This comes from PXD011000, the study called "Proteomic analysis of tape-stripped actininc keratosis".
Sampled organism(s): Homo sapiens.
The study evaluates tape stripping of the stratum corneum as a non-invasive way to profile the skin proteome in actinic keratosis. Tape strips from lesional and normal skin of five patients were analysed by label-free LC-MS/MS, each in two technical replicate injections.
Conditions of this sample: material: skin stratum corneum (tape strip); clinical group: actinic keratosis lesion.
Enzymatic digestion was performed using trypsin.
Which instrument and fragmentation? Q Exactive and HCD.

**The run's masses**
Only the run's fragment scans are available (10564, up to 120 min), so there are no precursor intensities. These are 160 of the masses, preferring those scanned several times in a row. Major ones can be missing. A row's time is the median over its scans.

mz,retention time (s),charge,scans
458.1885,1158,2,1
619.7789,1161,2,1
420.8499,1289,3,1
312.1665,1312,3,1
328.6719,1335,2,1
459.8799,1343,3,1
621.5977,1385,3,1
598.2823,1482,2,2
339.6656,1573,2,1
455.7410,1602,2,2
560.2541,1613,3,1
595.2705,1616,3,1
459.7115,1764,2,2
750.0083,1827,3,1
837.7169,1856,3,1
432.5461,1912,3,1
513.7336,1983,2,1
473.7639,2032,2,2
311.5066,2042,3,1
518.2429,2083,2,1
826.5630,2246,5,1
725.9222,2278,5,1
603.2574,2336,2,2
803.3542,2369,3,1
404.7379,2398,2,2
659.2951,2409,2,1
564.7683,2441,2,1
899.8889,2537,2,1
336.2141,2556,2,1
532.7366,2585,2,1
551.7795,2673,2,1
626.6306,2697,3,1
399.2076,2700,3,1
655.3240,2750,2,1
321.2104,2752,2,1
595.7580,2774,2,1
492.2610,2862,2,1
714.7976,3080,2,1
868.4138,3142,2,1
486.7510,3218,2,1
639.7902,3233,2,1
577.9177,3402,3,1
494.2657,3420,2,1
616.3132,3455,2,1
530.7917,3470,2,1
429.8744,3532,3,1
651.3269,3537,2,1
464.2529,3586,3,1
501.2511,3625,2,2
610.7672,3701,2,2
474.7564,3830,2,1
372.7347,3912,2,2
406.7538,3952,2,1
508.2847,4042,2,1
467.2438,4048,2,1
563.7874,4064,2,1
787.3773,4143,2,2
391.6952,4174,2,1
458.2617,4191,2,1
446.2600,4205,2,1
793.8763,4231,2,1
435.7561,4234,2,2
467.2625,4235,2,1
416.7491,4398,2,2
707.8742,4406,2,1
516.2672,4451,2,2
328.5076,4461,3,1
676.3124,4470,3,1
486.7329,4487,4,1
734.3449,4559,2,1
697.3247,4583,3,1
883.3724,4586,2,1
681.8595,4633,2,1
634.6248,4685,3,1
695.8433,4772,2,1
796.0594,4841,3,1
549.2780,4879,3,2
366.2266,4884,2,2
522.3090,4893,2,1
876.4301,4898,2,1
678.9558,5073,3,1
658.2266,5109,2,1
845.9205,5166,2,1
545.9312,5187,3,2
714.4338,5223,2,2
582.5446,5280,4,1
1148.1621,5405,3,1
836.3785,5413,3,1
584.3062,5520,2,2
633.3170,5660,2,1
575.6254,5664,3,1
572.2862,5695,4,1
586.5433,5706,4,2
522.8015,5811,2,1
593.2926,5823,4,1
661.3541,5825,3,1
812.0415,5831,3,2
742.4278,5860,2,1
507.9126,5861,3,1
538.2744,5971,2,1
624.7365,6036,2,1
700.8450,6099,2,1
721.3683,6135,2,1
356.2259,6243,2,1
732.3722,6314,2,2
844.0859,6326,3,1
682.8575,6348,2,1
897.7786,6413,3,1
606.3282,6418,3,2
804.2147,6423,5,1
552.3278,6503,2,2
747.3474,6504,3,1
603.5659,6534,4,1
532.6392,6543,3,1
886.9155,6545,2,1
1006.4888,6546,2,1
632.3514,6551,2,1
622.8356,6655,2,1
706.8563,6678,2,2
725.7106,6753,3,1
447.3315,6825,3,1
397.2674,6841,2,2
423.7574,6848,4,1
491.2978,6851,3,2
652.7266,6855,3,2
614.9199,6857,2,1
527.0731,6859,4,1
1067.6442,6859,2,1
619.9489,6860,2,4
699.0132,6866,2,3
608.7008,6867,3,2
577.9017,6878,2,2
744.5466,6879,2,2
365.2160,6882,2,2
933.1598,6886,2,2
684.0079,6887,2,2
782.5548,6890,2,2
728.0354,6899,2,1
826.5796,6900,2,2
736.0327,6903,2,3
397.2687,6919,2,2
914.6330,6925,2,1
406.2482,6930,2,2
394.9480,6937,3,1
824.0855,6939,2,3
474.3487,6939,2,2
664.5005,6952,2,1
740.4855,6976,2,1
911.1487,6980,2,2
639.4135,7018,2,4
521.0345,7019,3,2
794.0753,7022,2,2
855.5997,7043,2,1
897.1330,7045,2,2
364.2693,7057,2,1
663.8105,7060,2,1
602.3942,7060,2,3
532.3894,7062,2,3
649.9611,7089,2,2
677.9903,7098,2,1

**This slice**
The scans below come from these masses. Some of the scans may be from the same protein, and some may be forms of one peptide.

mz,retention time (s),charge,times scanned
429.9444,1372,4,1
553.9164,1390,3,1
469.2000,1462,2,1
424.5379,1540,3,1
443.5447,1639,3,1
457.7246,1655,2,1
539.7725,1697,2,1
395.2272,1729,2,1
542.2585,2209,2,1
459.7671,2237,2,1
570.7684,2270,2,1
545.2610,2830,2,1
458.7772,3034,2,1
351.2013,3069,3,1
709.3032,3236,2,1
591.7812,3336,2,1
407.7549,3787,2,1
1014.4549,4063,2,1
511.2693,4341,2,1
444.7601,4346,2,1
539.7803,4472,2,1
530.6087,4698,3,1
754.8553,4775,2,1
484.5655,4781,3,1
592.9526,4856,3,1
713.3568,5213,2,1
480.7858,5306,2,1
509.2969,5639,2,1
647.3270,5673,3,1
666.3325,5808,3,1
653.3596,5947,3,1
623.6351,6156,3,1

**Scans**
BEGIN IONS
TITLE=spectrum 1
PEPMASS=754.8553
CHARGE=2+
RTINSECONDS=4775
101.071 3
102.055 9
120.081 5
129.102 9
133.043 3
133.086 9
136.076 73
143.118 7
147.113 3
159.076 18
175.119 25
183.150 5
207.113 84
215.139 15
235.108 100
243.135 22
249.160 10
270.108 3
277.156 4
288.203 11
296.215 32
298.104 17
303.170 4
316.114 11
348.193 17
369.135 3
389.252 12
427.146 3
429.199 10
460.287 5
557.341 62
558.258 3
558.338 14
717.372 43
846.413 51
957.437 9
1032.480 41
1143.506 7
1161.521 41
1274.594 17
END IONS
Top hit: AYLEE[+57.0215]EC[+57.0215]PATLR, moderate
Protein: Zinc-alpha-2-glycoprotein (AZGP1, P25311), if the peptide is right
Matched peaks:
imm E	102.055
imm C(cam)	133.043
imm Y	136.076
y(1)	175.119
a(2)	207.113
internal TL	215.139
b(2)	235.108
internal LE	243.135
internal YL-CO	249.160
internal YL	277.156
y(2)	288.203
internal EE[+57.0215]-H2O	298.104
internal EE[+57.0215]	316.114
b(3)	348.193
y(3)	389.252
internal LEE[+57.0215]	429.199
y(4)	460.287
y(5)	557.341
y(6)	717.372
y(7)	846.413
y(8)	1032.480
y(9)-H2O	1143.506
y(9)	1161.521
y(10)	1274.594

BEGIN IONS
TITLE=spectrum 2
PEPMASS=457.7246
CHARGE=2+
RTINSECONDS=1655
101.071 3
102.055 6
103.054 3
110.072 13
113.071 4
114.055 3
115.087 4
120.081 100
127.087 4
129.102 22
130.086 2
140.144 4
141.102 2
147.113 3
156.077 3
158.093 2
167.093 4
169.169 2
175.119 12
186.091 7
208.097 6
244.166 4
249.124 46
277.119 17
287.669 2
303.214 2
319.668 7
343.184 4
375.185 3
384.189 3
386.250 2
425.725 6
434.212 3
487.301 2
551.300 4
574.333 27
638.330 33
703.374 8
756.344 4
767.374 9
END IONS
Top hit: FESTM[+15.9949]KR, very high
Protein: Caspase-14 (CASP14, P31944)
Matched peaks:
imm E	102.055
imm F	120.081
y(1)-NH3	158.093
y(1)	175.119
a(2)	249.124
b(2)	277.119
y(5)-CH4SO^2	287.669
y(2)	303.214
y(5)^2	319.668
y(6)-H2O^2	375.185
y(6)^2	384.189
y(3)-CH4SO	386.250
precursor-CH4SO^2	425.725
y(4)-CH4SO	487.301
y(4)	551.300
y(5)-CH4SO	574.333
y(5)	638.330
y(6)-CH4SO	703.374
y(6)	767.374

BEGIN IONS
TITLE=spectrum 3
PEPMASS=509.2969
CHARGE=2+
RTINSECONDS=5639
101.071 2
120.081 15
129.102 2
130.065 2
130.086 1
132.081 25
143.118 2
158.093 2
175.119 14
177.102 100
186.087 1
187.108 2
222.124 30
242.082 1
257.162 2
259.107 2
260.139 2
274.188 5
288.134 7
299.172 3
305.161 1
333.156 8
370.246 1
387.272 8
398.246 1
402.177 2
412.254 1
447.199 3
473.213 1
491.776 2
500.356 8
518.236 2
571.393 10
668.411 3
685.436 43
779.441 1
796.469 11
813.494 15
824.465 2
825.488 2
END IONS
Top hit: [+57.0215]-FQNALLVR, low or [+57.0215]-FQNALIVR, very low
Leucine and isoleucine cannot be told apart here.
Protein: Albumin (ALB, P02768)
Matched peaks (first sequence):
imm Q	101.071
imm F	120.081
y(1)-NH3	158.093
y(1)	175.119
a(1)	177.102
internal NA	186.087
y(2)-NH3	257.162
y(2)	274.188
internal NAL	299.172
a(2)	305.161
b(2)	333.156
y(3)-NH3	370.246
y(3)	387.272
internal NALL	412.254
b(3)	447.199
y(4)	500.356
b(4)	518.236
y(5)	571.393
y(6)-NH3	668.411
y(6)	685.436
y(7)-NH3	796.469
y(7)	813.494

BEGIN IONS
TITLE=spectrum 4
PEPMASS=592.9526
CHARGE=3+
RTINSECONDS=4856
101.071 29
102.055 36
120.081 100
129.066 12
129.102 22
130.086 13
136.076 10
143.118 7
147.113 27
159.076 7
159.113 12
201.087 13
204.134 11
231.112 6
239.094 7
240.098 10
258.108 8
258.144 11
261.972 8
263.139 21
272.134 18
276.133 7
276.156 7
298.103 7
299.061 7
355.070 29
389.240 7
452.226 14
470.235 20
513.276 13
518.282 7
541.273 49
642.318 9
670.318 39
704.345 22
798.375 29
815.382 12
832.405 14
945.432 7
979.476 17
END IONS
Top hit: RDPTAEQFQE[+57.0215]ELEK, moderate
Protein: Caspase-14 (CASP14, P31944), if the peptide is right
Matched peaks:
imm Q	101.071
imm E	102.055
imm F	120.081
y(1)-H2O	129.102
y(1)-NH3	130.086
y(1)	147.113
internal AE	201.087
internal EQ-H2O	240.098
internal EQ	258.108
y(2)-H2O	258.144
b(2)	272.134
internal QF	276.133
y(2)	276.156
y(3)	389.240
b(4)-H2O	452.226
b(4)	470.235
a(5)	513.276
y(4)	518.282
b(5)	541.273
a(6)	642.318
b(6)	670.318
y(5)	704.345
b(7)	798.375
y(6)-NH3	815.382
y(6)	832.405
y(7)	979.476

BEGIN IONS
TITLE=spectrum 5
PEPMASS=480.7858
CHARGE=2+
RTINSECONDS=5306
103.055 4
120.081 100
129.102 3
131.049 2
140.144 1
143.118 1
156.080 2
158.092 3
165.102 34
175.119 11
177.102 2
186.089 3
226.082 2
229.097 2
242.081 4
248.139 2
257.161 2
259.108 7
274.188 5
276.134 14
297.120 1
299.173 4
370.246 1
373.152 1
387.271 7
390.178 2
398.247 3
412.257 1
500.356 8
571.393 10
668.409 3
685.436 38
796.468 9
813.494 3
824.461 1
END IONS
Top hit: FQNALLVR, low or FQNALIVR, low
Leucine and isoleucine cannot be told apart here.
Protein: Albumin (ALB, P02768)
Matched peaks (first sequence):
imm F	120.081
y(1)-NH3	158.092
y(1)	175.119
internal NA	186.089
a(2)	248.139
y(2)-NH3	257.161
b(2)-NH3	259.108
y(2)	274.188
b(2)	276.134
internal NAL	299.173
y(3)-NH3	370.246
b(3)-NH3	373.152
y(3)	387.271
b(3)	390.178
internal NALL	412.257
y(4)	500.356
y(5)	571.393
y(6)-NH3	668.409
y(6)	685.436
y(7)-NH3	796.468
y(7)	813.494

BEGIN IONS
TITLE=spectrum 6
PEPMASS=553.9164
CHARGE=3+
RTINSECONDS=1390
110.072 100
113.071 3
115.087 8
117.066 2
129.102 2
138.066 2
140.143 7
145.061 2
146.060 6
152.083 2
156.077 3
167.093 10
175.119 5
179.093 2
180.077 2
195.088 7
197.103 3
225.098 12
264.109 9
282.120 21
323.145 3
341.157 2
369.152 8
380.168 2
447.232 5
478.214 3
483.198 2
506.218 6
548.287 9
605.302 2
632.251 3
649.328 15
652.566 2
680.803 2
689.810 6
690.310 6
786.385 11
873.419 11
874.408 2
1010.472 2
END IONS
Top hit: SGHSGSHHSHTTSQGR, very high
Protein: Filaggrin (FLG, P20930)
Matched peaks:
imm H	110.072
a(2)	117.066
b(2)	145.061
internal GH-CO	167.093
y(1)	175.119
internal GH	195.088
internal HS-CO	197.103
internal HS	225.098
b(3)-H2O	264.109
b(3)	282.120
a(4)	341.157
b(4)	369.152
y(4)	447.232
b(7)-H2O	632.251
y(6)	649.328
y(13)-H2O^2	680.803
y(13)^2	689.810
y(13)^2 iso1	690.310
y(7)	786.385
y(8)	873.419
y(9)	1010.472

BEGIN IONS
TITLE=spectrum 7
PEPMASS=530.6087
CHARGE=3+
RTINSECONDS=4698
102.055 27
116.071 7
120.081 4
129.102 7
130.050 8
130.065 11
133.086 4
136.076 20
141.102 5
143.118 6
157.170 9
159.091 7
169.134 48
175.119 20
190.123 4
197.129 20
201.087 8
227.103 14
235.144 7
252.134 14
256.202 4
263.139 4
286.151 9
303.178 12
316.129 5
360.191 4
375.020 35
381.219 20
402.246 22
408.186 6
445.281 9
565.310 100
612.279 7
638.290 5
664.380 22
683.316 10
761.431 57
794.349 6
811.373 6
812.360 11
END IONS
Top hit: [+57.0215]-QKWEAEPVYVQR, very low or QKWE[+57.0215]AEPVYVQR, very low or QK[+57.0215]WEAEPVYVQR, very low
The peaks do not settle the modification site.
Protein: Zinc-alpha-2-glycoprotein (AZGP1, P25311), if the peptide is right
Matched peaks (first sequence):
imm E	102.055
imm Y	136.076
imm W	159.091
internal PV-CO	169.134
y(1)	175.119
internal PV	197.129
internal EA	201.087
internal EP	227.103
internal VY-CO	235.144
internal VY	263.139
y(2)-NH3	286.151
y(2)	303.178
internal WE	316.129
internal PVY	360.191
y(6)^2	381.219
y(3)	402.246
y(4)	565.310
b(4)-NH3	612.279
y(5)	664.380
b(5)-NH3	683.316
y(6)	761.431
b(6)-H2O	811.373
b(6)-NH3	812.360

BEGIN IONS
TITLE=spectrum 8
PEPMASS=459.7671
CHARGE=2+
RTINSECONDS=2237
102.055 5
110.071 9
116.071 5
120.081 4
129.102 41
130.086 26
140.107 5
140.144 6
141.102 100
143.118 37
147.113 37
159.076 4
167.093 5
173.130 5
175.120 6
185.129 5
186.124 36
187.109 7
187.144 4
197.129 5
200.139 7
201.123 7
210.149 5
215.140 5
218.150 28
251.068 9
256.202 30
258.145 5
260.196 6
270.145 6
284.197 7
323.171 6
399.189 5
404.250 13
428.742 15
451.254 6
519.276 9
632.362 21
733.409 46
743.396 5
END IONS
Top hit: [+57.0215]-KTLDSVAK, high
Protein: Prelamin-A/C (LMNA, P02545)
Matched peaks:
y(1)-H2O	129.102
y(1)-NH3	130.086
y(1)	147.113
b(1)	186.124
internal SV	187.109
internal TL-CO	187.144
internal TL-H2O	197.129
y(2)-H2O	200.139
y(2)-NH3	201.123
internal TL	215.140
y(2)	218.150
b(4)^2	258.145
b(2)-NH3	270.145
y(4)	404.250
precursor-NH3^2	451.254
y(5)	519.276
y(6)	632.362
y(7)	733.409

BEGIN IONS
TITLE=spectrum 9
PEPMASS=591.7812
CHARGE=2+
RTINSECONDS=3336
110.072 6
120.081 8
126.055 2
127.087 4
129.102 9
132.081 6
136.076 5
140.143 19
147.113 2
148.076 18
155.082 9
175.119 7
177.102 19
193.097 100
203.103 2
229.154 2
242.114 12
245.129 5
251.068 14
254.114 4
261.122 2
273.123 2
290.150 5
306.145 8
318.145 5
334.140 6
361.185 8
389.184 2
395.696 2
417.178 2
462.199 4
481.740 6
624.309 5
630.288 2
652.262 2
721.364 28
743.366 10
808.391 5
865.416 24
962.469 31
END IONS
Top hit: [+57.0215]-YPGSPGSYAAR, high
Protein: Glutaminyl-peptide cyclotransferase (QPCT, Q16769)
Matched peaks:
internal PG-CO	127.087
imm Y	136.076
internal PG	155.082
y(1)	175.119
a(1)	193.097
internal PGS	242.114
a(2)	290.150
internal YAA	306.145
b(2)	318.145
y(7)^2	361.185
y(8)-H2O^2	395.696
b(4)	462.199
y(10)^2	481.740
y(6)	624.309
y(7)	721.364
y(8)	808.391
y(9)	865.416
y(10)	962.469

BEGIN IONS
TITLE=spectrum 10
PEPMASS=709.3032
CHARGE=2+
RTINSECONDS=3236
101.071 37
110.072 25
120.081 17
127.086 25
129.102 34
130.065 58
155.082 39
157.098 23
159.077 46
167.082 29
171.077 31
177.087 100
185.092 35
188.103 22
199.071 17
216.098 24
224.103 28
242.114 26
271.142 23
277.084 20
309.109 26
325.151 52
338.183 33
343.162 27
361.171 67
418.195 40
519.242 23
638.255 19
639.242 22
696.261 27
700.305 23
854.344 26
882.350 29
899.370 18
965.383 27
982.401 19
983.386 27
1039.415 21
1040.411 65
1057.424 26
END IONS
Top hit: QSESSHGWTGPSTG, high
Protein: Filaggrin (FLG, P20930)
Matched peaks:
a(1)	101.071
imm H	110.072
internal GP-CO	127.086
internal GP	155.082
internal PS-CO	157.098
y(2)-H2O	159.077
internal PS-H2O	167.082
y(2)	177.087
internal PS	185.092
a(2)	188.103
b(2)-NH3	199.071
b(2)	216.098
internal GPS-H2O	224.103
internal GPS	242.114
y(4)-H2O	343.162
y(4)	361.171
y(5)	418.195
y(6)	519.242
b(6)-H2O	638.255
b(6)-NH3	639.242
b(7)-NH3	696.261
precursor-H2O^2	700.305
b(8)-NH3	882.350
b(8)	899.370
b(9)-H2O	982.401
b(9)-NH3	983.386
b(10)-H2O	1039.415
b(10)-NH3	1040.411
b(10)	1057.424

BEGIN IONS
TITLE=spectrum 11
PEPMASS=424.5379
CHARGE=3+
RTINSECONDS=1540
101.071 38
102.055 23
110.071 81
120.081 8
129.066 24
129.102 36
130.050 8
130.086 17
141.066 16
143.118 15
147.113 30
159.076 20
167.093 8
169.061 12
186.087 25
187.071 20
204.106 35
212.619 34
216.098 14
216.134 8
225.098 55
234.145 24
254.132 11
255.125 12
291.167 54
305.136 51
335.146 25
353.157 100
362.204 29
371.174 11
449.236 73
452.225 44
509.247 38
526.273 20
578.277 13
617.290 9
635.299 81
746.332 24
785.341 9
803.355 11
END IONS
Top hit: HSQVGQGESAGSK, very high
Protein: Filaggrin (FLG, P20930)
Matched peaks:
imm Q	101.071
imm E	102.055
imm H	110.071
internal AG	129.066
y(1)-H2O	129.102
y(1)-NH3	130.086
internal SA-H2O	141.066
y(1)	147.113
internal SA	159.076
internal GE-H2O	169.061
internal GQ	186.087
internal GE	187.071
internal SQ	216.098
y(2)-H2O	216.134
b(2)	225.098
y(2)	234.145
b(5)^2	255.125
y(3)	291.167
b(3)-H2O	335.146
b(3)	353.157
y(4)	362.204
y(5)	449.236
b(4)	452.225
b(5)	509.247
y(6)	578.277
y(7)-H2O	617.290
y(7)	635.299
y(8)-NH3	746.332
y(9)-NH3	803.355

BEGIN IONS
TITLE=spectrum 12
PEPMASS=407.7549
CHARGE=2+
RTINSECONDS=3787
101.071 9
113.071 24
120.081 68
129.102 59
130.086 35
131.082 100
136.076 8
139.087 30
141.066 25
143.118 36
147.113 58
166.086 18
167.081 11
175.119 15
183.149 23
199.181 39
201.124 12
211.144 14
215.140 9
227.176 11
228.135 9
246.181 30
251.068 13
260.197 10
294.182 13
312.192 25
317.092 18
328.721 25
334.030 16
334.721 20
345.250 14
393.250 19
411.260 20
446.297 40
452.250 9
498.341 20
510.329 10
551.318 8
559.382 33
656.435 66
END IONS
Top hit: [+57.0215]-TPITVVK, high
Protein: Gelsolin (GSN, P06396)
Matched peaks:
y(1)-H2O	129.102
y(1)-NH3	130.086
a(1)	131.082
y(1)	147.113
internal PI-CO	183.149
internal TV	201.124
internal PI	211.144
y(4)-NH3^2	215.140
a(2)	228.135
y(2)	246.181
internal PIT-H2O	294.182
internal PIT	312.192
y(6)^2	328.721
y(3)	345.250
internal PITV	411.260
y(4)	446.297
b(4)-H2O	452.250
internal PITVV	510.329
b(5)-H2O	551.318
y(5)	559.382
y(6)	656.435

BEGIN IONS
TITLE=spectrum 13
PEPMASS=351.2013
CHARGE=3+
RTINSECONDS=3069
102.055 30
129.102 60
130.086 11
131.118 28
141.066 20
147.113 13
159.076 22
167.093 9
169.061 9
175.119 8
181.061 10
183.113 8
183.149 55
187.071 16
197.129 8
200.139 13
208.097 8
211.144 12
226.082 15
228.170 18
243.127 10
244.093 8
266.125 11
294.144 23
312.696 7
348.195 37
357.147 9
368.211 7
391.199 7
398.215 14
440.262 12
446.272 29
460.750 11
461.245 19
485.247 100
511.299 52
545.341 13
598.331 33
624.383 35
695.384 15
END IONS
Top hit: LQGEIAH[+57.0215]VK, moderate
Protein: Keratin, type II cytoskeletal 2 epidermal (KRT2, P35908) (or a close relative), if the peptide is right
Matched peaks:
imm E	102.055
y(1)-H2O	129.102
y(1)-NH3	130.086
y(1)	147.113
y(2)-H2O	228.170
y(5)^2	312.696
y(6)-H2O^2	368.211
y(3)	440.262
y(8)-H2O^2	460.750
y(8)-NH3^2	461.245
y(4)	511.299
y(5)	624.383

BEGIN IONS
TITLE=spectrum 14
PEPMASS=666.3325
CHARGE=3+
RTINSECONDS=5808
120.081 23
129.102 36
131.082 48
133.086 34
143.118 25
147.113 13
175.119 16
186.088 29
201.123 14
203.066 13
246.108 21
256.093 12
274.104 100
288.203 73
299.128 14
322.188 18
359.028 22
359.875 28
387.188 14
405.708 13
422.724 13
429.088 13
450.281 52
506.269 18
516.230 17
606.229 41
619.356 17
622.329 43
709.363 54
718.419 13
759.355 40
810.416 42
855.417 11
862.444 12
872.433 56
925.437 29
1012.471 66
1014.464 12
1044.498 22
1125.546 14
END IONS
Top hit: [+57.0215]-TDLEKDIISDTSGDFRK, moderate
Protein: Annexin A2 (ANXA2, P07355) (or a close relative), if the peptide is right
Matched peaks:
imm F	120.081
y(1)-H2O	129.102
a(1)	131.082
y(1)	147.113
internal IS	201.123
internal SD	203.066
a(2)	246.108
b(2)-H2O	256.093
b(2)	274.104
b(3)	387.188
y(7)^2	405.708
y(3)	450.281
b(4)	516.230
y(5)	622.329
y(6)	709.363
b(6)	759.355
y(7)	810.416
b(7)-NH3	855.417
y(15)^2	862.444
b(7)	872.433
y(8)	925.437
y(9)	1012.471
y(10)	1125.546

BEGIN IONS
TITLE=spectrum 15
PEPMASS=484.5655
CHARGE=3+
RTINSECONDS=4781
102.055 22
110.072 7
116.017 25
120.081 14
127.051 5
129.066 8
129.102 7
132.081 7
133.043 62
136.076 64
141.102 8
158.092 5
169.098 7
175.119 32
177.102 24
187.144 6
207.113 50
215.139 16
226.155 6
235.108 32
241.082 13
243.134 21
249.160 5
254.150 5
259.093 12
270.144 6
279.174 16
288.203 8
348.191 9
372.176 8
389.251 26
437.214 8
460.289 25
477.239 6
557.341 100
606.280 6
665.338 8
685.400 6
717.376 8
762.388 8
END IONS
Top hit: AYLEEEC[+57.0215]PATLR, very high
Protein: Zinc-alpha-2-glycoprotein (AZGP1, P25311)
Matched peaks:
imm E	102.055
imm C(cam)	133.043
imm Y	136.076
internal PA-CO	141.102
y(1)-NH3	158.092
internal PA	169.098
y(1)	175.119
internal TL-CO	187.144
a(2)	207.113
internal TL	215.139
b(2)	235.108
internal EE-H2O	241.082
internal LE	243.134
internal EE	259.093
internal PAT	270.144
y(5)^2	279.174
y(2)	288.203
b(3)	348.191
internal LEE	372.176
y(3)	389.251
y(4)	460.289
b(4)	477.239
y(5)	557.341
b(5)	606.280
y(6)	717.376

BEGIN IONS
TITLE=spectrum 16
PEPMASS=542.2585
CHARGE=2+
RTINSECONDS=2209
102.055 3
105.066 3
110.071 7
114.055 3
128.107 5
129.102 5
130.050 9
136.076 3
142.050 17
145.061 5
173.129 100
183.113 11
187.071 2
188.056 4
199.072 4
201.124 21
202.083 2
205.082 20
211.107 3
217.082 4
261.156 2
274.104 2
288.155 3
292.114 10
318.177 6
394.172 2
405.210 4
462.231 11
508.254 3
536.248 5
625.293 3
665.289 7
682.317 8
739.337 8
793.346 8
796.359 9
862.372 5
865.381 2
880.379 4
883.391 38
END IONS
Top hit: SISGGGYGSGGGK, very high
Protein: Keratin, type II cytoskeletal 2 epidermal (KRT2, P35908) (or a close relative)
Matched peaks:
y(1)-H2O	129.102
imm Y	136.076
internal SG	145.061
a(2)	173.129
b(2)-H2O	183.113
b(2)	201.124
internal SGG	202.083
y(3)	261.156
b(3)	288.155
y(4)	318.177
y(5)	405.210
y(6)	462.231
y(7)	625.293
y(8)-NH3	665.289
y(8)	682.317
y(9)	739.337
y(10)	796.359
b(11)-H2O	862.372
y(11)-H2O	865.381
b(11)	880.379
y(11)	883.391

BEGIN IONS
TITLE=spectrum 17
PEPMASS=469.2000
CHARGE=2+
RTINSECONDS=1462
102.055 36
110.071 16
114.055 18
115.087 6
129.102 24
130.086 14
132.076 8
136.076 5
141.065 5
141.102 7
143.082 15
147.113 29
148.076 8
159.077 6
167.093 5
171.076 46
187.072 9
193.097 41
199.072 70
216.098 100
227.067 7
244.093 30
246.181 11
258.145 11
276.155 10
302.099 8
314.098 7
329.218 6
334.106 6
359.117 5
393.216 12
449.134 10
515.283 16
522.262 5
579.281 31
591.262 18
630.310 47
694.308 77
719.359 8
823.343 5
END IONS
Top hit: none found

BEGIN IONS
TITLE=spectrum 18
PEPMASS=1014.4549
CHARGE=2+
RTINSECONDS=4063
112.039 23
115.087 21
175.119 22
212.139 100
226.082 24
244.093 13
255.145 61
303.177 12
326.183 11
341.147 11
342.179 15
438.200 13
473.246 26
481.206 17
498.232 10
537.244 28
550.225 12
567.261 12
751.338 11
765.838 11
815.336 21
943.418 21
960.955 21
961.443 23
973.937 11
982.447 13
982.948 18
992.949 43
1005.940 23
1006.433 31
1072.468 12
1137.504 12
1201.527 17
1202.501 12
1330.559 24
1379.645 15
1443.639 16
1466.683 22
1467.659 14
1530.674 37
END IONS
Top hit: [+43.0058]-SNPRSLEEEKYDM[+15.9949]SGAR, high
Protein: Caspase-14 (CASP14, P31944)
Matched peaks:
y(1)	175.119
y(3)	303.177
y(5)-CH4SO	473.246
y(5)	537.244
b(5)-H2O	567.261
y(7)-CH4SO	751.338
y(13)^2	765.838
y(7)	815.336
y(8)	943.418
precursor-NH3^2	1005.940
precursor-NH3^2 iso1	1006.433
y(9)	1072.468
y(10)	1201.527
y(11)	1330.559
y(12)-CH4SO	1379.645
y(12)	1443.639
y(13)-CH4SO	1466.683
y(13)	1530.674

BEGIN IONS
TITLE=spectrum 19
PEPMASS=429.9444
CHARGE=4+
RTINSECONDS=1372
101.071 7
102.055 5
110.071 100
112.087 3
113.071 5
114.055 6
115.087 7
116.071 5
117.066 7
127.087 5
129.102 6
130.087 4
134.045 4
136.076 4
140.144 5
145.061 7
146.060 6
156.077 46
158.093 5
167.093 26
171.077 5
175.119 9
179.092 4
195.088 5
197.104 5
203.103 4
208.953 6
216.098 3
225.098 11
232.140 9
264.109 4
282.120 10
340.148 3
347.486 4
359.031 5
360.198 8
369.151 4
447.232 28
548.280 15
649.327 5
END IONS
Top hit: SGHSGSHHSH[+57.0215]TTSQGR, very low or SGHSGSH[+57.0215]HSHTTSQGR, very low or SGHSGSHH[+57.0215]SHTTSQGR, very low
The peaks do not settle the modification site.
Protein: Filaggrin (FLG, P20930), if the peptide is right
Matched peaks (first sequence):
imm Q	101.071
imm H	110.071
imm R-NH3	112.087
a(2)	117.066
b(2)	145.061
y(1)-NH3	158.093
internal GH-CO	167.093
y(1)	175.119
internal GH	195.088
internal HS-CO	197.104
internal TT	203.103
internal SQ	216.098
internal HS	225.098
y(2)	232.140
b(3)-H2O	264.109
b(3)	282.120
y(3)	360.198
b(4)	369.151
y(4)	447.232
y(5)	548.280
y(6)	649.327

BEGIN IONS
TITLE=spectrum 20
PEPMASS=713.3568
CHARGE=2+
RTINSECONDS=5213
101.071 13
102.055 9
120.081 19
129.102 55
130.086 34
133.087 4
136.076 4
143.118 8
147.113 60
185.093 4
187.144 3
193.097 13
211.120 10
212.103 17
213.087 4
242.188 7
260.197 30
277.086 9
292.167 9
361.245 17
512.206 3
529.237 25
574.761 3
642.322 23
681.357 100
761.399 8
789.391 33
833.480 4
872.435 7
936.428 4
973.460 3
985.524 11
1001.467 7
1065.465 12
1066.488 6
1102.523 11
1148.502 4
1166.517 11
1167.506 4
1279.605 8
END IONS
Top hit: ARE[+57.0215]DIFM[+15.9949]ETLK, very low or [+57.0215]-AREDIFM[+15.9949]ETLK, very low or ARED[+57.0215]IFM[+15.9949]ETLK, very low
The peaks do not settle the modification site.
Protein: Zinc-alpha-2-glycoprotein (AZGP1, P25311), if the peptide is right
Matched peaks (first sequence):
imm E	102.055
imm F	120.081
y(1)-H2O	129.102
y(1)-NH3	130.086
y(1)	147.113
b(2)-NH3	211.120
y(2)-H2O	242.188
y(2)	260.197
internal M[+15.9949]E	277.086
y(3)	361.245
b(4)-NH3	512.206
b(4)	529.237
b(9)-H2O^2	574.761
b(5)	642.322
precursor-CH4SO^2	681.357
a(6)	761.399
b(6)	789.391
y(7)-CH4SO	833.480
b(7)	936.428
b(8)-CH4SO	1001.467
b(8)	1065.465
b(9)-CH4SO	1102.523
b(9)-H2O	1148.502
b(9)	1166.517
b(10)	1279.605

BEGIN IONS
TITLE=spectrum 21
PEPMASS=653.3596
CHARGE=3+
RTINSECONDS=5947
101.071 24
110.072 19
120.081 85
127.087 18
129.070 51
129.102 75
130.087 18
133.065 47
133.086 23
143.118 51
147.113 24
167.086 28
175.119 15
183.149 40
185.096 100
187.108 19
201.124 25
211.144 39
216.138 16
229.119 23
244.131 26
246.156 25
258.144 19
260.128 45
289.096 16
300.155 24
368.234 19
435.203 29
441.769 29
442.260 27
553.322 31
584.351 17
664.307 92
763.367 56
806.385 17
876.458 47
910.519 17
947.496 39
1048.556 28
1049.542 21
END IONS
Top hit: [+57.0215]-RPNKPLFTALVTQC[+57.0215]QK, low or RPNK[+57.0215]PLFTALVTQC[+57.0215]QK, very low
The peaks do not settle the modification site.
Protein: NAD(P)H-hydrate epimerase (NAXE, Q8NCW5), if the peptide is right
Matched peaks (first sequence):
imm Q	101.071
imm F	120.081
y(1)-H2O	129.102
y(1)-NH3	130.087
y(1)	147.113
y(2)-NH3	258.144
y(3)	435.203
b(4)	553.322
y(5)	664.307
y(6)	763.367
y(7)	876.458
b(7)	910.519
y(8)	947.496
y(9)	1048.556

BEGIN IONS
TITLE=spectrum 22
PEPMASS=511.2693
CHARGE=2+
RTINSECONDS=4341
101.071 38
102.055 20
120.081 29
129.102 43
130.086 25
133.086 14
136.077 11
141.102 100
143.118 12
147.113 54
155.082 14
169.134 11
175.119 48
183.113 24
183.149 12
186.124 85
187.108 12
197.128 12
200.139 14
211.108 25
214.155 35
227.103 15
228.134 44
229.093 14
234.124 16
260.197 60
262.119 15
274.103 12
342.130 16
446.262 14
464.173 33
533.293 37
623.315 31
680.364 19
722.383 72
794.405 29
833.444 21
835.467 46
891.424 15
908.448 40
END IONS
Top hit: INNFSADIK, very high
Protein: Plastin-3 (PLS3, P13797)
Matched peaks:
imm F	120.081
y(1)-H2O	129.102
y(1)-NH3	130.086
y(1)	147.113
a(2)	200.139
b(2)-NH3	211.108
b(2)	228.134
y(2)	260.197
internal SAD	274.103
y(4)	446.262
y(5)	533.293
y(6)	680.364
y(7)	794.405
y(8)-NH3	891.424
y(8)	908.448

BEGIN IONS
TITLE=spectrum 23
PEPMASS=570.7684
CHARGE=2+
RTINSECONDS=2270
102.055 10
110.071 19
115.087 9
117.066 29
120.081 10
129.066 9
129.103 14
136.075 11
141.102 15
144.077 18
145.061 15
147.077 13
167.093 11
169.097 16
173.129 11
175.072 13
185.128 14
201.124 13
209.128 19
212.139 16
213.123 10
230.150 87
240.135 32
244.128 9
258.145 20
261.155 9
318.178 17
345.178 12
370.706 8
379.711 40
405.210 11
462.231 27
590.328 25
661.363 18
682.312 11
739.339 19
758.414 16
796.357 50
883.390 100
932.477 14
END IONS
Against scan 16, this peptide measures about 57.02 Da heavier. The peaks in common include that scan's y(3), y(4), y(5), y(6), y(8), y(9), y(10) and y(11). Shifted by that mass: scan 16's b(2) to 258.145 (b(3) here), b(3) to 345.178 (b(4) here).
Top hit: GSISGGGYGSGGGK, very high
Protein: Keratin, type II cytoskeletal 2 epidermal (KRT2, P35908) (or a close relative)
Matched peaks:
a(2)	117.066
y(1)-H2O	129.103
imm Y	136.075
b(2)	145.061
internal SI-CO	173.129
internal SI	201.124
a(3)	230.150
b(3)-H2O	240.135
y(3)-NH3	244.128
b(3)	258.145
y(3)	261.155
y(4)	318.178
b(4)	345.178
y(5)	405.210
y(6)	462.231
y(8)	682.312
y(9)	739.339
y(10)	796.357
y(11)	883.390

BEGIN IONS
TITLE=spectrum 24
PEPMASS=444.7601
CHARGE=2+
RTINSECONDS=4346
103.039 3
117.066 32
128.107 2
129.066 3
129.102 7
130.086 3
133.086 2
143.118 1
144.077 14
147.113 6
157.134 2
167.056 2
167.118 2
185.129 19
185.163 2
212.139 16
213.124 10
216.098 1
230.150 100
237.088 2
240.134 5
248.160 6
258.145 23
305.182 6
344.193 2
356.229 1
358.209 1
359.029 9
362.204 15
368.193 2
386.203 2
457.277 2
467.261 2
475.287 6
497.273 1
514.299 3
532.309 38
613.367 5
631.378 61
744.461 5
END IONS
Top hit: [+57.0215]-SLVGLGGTK, high
Protein: Keratin, type II cytoskeletal 2 epidermal (KRT2, P35908) (or a close relative)
Matched peaks:
a(1)	117.066
y(1)-H2O	129.102
y(1)-NH3	130.086
y(1)	147.113
internal GGT	216.098
a(2)	230.150
b(2)-H2O	240.134
y(2)	248.160
b(2)	258.145
y(3)	305.182
y(4)-H2O	344.193
y(4)	362.204
y(5)-H2O	457.277
y(5)	475.287
y(6)-H2O	514.299
y(6)	532.309
y(7)-H2O	613.367
y(7)	631.378
y(8)	744.461

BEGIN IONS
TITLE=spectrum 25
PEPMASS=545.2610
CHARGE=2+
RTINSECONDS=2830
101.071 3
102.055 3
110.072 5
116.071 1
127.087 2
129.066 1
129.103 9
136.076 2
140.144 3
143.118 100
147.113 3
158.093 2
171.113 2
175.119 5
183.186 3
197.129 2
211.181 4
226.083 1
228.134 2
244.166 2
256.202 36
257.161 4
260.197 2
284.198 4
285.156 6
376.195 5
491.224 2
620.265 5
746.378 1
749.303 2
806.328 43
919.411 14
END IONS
Top hit: [+57.0215]-ILGEEDNSR, high
Protein: Serpin B8 (SERPINB8, P50452)
Matched peaks:
imm E	102.055
a(1)	143.118
y(1)-NH3	158.093
b(1)	171.113
y(1)	175.119
a(2)	256.202
b(2)	284.198
y(3)	376.195
y(4)	491.224
y(5)	620.265
y(6)	749.303
y(7)	806.328
y(8)	919.411

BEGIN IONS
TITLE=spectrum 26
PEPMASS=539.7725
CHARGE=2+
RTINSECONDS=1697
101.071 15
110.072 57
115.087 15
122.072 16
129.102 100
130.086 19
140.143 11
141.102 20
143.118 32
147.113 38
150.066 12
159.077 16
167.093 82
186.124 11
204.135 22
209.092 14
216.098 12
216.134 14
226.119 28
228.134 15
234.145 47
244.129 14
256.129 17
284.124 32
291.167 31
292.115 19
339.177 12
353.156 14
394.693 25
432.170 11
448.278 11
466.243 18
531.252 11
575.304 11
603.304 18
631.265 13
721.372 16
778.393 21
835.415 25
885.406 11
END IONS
Top hit: DKNTD[+57.0215]TLSK, moderate
Protein: Filaggrin (FLG, P20930), if the peptide is right
Matched peaks:
y(1)-H2O	129.102
y(1)-NH3	130.086
y(1)	147.113
a(2)	216.134
b(2)-H2O	226.119
y(2)	234.145
b(2)	244.129
y(4)	448.278
y(5)-NH3	603.304
b(5)	631.265
y(6)	721.372
y(7)	835.415

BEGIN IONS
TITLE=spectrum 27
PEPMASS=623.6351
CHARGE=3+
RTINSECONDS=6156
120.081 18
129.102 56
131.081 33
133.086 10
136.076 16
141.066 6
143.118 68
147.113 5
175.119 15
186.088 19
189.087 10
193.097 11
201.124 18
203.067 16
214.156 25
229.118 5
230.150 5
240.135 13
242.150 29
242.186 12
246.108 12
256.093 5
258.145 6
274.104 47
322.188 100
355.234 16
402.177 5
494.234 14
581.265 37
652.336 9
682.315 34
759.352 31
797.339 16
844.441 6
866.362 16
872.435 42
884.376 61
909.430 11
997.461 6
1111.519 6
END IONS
Top hit: [+57.0215]-TDLEKDIISDTSGDFR, moderate
Protein: Annexin A2 (ANXA2, P07355) (or a close relative), if the peptide is right
Matched peaks:
imm F	120.081
a(1)	131.081
y(1)	175.119
internal TS	189.087
internal IS	201.124
internal SD	203.067
internal DL	229.118
internal EK-CO	230.150
internal EK-H2O	240.135
a(2)	246.108
b(2)-H2O	256.093
internal EK	258.145
b(2)	274.104
y(2)	322.188
y(4)	494.234
y(5)	581.265
y(6)	682.315
b(6)	759.352
y(7)	797.339
a(7)	844.441
y(8)-H2O	866.362
b(7)	872.435
y(8)	884.376
y(9)	997.461

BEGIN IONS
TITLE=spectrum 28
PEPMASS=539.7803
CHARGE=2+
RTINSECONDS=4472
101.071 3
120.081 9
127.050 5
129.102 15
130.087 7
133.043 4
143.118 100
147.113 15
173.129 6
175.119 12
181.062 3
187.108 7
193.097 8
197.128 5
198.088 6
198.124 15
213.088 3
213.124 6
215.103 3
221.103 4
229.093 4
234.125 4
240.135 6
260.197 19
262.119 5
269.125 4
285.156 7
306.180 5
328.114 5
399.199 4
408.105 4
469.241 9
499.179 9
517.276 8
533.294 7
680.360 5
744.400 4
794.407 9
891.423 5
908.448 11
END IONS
Against scan 22, the neutral mass is about 57.02 Da heavier. Shared peaks include that scan's y(1), y(2), y(5), y(6), y(7) and y(8). Moved by the same mass: scan 22's b(2) to 285.156.
Top hit: [+57.0215]-INNFSADIK, high
Protein: Plastin-3 (PLS3, P13797)
Matched peaks:
imm F	120.081
y(1)-H2O	129.102
y(1)-NH3	130.087
a(1)	143.118
y(1)	147.113
internal NN	229.093
internal NF-CO	234.125
y(2)	260.197
internal NF	262.119
b(2)	285.156
b(3)	399.199
y(5)	533.294
y(6)	680.360
y(7)	794.407
y(8)-NH3	891.423
y(8)	908.448

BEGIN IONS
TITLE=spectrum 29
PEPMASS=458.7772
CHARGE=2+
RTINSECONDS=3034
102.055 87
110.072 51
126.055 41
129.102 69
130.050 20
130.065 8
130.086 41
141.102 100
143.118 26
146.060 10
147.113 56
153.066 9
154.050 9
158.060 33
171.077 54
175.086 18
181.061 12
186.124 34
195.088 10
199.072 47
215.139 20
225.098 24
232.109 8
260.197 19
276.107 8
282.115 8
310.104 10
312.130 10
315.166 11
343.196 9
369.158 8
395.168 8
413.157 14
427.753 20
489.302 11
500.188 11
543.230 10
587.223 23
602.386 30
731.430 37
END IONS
Top hit: [+57.0215]-KELASALK, high or K[+57.0215]ELASALK, very low
The peaks do not settle the modification site.
Protein: Annexin A2 (ANXA2, P07355) (or a close relative)
Matched peaks (first sequence):
imm E	102.055
y(1)-H2O	129.102
y(1)-NH3	130.086
y(1)	147.113
b(1)	186.124
y(2)	260.197
b(2)	315.166
internal LASA	343.196
y(5)	489.302
y(6)	602.386
y(7)	731.430

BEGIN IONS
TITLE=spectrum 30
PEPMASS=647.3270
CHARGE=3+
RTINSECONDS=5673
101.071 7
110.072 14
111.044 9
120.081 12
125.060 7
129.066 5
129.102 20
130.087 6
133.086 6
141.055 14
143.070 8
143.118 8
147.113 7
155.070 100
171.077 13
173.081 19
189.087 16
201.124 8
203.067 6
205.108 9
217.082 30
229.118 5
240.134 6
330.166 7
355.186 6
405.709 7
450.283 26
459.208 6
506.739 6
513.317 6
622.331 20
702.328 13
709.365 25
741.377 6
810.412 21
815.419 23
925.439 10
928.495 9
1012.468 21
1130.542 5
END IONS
Top hit: TDLEKDIISDTSGDFRK, very high
Protein: Annexin A2 (ANXA2, P07355) (or a close relative)
Matched peaks:
imm F	120.081
y(1)-H2O	129.102
y(1)-NH3	130.087
y(1)	147.113
a(2)	189.087
internal IS	201.124
internal SD	203.067
b(2)	217.082
internal DL	229.118
b(3)	330.166
y(6)^2	355.186
y(7)^2	405.709
y(3)	450.283
b(4)	459.208
y(9)^2	506.739
y(5)	622.331
b(6)	702.328
y(6)	709.365
y(13)^2	741.377
y(7)	810.412
b(7)	815.419
y(8)	925.439
b(8)	928.495
y(9)	1012.468

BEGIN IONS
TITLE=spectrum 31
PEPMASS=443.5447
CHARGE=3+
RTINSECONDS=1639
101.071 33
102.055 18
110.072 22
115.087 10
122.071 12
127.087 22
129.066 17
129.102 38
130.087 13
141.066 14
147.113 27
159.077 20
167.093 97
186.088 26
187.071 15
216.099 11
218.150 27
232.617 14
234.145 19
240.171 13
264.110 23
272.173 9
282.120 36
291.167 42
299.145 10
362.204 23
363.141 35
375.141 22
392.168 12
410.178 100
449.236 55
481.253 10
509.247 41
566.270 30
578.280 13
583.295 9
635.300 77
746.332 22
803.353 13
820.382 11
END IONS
Top hit: [+57.0215]-HSQVGQGESAGSK, low or H[+57.0215]SQVGQGESAGSK, very low
The peaks do not settle the modification site.
Protein: Filaggrin (FLG, P20930), if the peptide is right
Matched peaks (first sequence):
imm Q	101.071
imm E	102.055
imm H	110.072
internal AG	129.066
y(1)-H2O	129.102
y(1)-NH3	130.087
internal SA-H2O	141.066
y(1)	147.113
internal SA	159.077
a(1)	167.093
internal GQ	186.088
internal GE	187.071
internal SQ	216.099
y(2)	234.145
b(2)-H2O	264.110
b(2)	282.120
y(3)	291.167
y(4)	362.204
b(3)-H2O	392.168
b(3)	410.178
y(5)	449.236
a(4)	481.253
b(4)	509.247
b(5)	566.270
y(6)	578.280
y(7)	635.300
y(8)-NH3	746.332
y(9)-NH3	803.353
y(9)	820.382

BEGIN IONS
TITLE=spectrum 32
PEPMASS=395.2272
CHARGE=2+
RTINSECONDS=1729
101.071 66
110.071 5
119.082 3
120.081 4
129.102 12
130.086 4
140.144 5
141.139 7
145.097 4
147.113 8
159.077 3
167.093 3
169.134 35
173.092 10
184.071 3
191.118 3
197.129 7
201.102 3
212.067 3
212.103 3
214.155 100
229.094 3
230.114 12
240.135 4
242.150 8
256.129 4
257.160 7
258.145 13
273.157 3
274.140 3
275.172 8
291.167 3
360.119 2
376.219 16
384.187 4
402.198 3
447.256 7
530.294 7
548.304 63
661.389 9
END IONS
Top hit: [+57.0215]-LATATGAK, moderate
Protein: WD repeat-containing protein 11 (WDR11, Q9BZH6), if the peptide is right
Matched peaks:
y(1)-H2O	129.102
y(1)-NH3	130.086
internal AT-CO	145.097
y(1)	147.113
internal TG	159.077
internal AT	173.092
internal ATG-H2O	212.103
a(2)	214.155
internal ATG	230.114
b(2)	242.150
internal TAT-H2O	256.129
y(3)-H2O	257.160
y(3)-NH3	258.145
internal TAT	274.140
y(3)	275.172
y(4)	376.219
y(5)	447.256
y(6)-H2O	530.294
y(6)	548.304

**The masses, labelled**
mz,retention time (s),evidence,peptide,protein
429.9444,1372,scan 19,SGHSGSHHSH[+57.0215]TTSQGR (only a guess),"FLG, if the peptide is right"
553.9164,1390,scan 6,SGHSGSHHSHTTSQGR,FLG
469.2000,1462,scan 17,unknown,-
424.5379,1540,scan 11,HSQVGQGESAGSK,FLG
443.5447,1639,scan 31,[+57.0215]-HSQVGQGESAGSK (only a guess),"FLG, if the peptide is right"
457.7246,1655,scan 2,FESTM[+15.9949]KR,CASP14
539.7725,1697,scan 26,DKNTD[+57.0215]TLSK (uncertain),"FLG, if the peptide is right"
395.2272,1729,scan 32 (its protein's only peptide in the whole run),[+57.0215]-LATATGAK (uncertain),"WDR11, if the peptide is right (rests on one peptide)"
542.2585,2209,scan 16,SISGGGYGSGGGK,KRT2 (or a close relative)
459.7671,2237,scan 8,[+57.0215]-KTLDSVAK,LMNA
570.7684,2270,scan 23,GSISGGGYGSGGGK,KRT2 (or a close relative)
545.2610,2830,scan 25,[+57.0215]-ILGEEDNSR,SERPINB8
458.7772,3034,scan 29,[+57.0215]-KELASALK (site uncertain),ANXA2 (or a close relative)
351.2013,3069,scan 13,LQGEIAH[+57.0215]VK (uncertain),"KRT2 (or a close relative), if the peptide is right"
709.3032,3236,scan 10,QSESSHGWTGPSTG,FLG
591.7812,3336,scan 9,[+57.0215]-YPGSPGSYAAR,QPCT
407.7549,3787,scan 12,[+57.0215]-TPITVVK,GSN
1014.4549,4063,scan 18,[+43.0058]-SNPRSLEEEKYDM[+15.9949]SGAR,CASP14
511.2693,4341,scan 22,INNFSADIK,PLS3
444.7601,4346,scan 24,[+57.0215]-SLVGLGGTK,KRT2 (or a close relative)
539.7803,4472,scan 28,[+57.0215]-INNFSADIK,PLS3
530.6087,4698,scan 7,[+57.0215]-QKWEAEPVYVQR (only a guess),"AZGP1, if the peptide is right"
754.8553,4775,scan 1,AYLEE[+57.0215]EC[+57.0215]PATLR (uncertain),"AZGP1, if the peptide is right"
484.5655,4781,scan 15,AYLEEEC[+57.0215]PATLR,AZGP1
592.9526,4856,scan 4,RDPTAEQFQE[+57.0215]ELEK (uncertain),"CASP14, if the peptide is right"
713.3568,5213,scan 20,ARE[+57.0215]DIFM[+15.9949]ETLK (only a guess),"AZGP1, if the peptide is right"
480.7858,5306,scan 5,FQNALLVR (I or L uncertain),ALB
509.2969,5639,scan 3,[+57.0215]-FQNALLVR (I or L uncertain),ALB
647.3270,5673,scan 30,TDLEKDIISDTSGDFRK,ANXA2 (or a close relative)
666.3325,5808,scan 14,[+57.0215]-TDLEKDIISDTSGDFRK (uncertain),"ANXA2 (or a close relative), if the peptide is right"
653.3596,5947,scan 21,[+57.0215]-RPNKPLFTALVTQC[+57.0215]QK (uncertain),"NAXE, if the peptide is right"
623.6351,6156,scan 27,[+57.0215]-TDLEKDIISDTSGDFR (uncertain),"ANXA2 (or a close relative), if the peptide is right"

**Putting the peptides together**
- Scans 2 and 18: 2 peptides of Caspase-14 (CASP14, P31944). These scans cover residues 2-18 and 48-54 of its 242 residues. Scan 4 may belong here too.
- Scans 6, 10 and 11: 3 peptides of Filaggrin (FLG, P20930). These scans cover residues 539-554, 802-815 and 1573-1585 of its 4061 residues. Scans 19, 26 and 31 may belong here too.
- Scans 16, 23 and 24: 3 peptides of Keratin, type II cytoskeletal 2 epidermal (KRT2, P35908). These scans cover residues 62-70 and 582-595 of its 639 residues. Scan 13 may belong here too.
- Scans 29 and 30: 2 peptides of Annexin A2 (ANXA2, P07355). These scans cover residues 81-88 and 153-169 of its 339 residues. Each could also come from a close relative. Scans 14 and 27 may belong here too.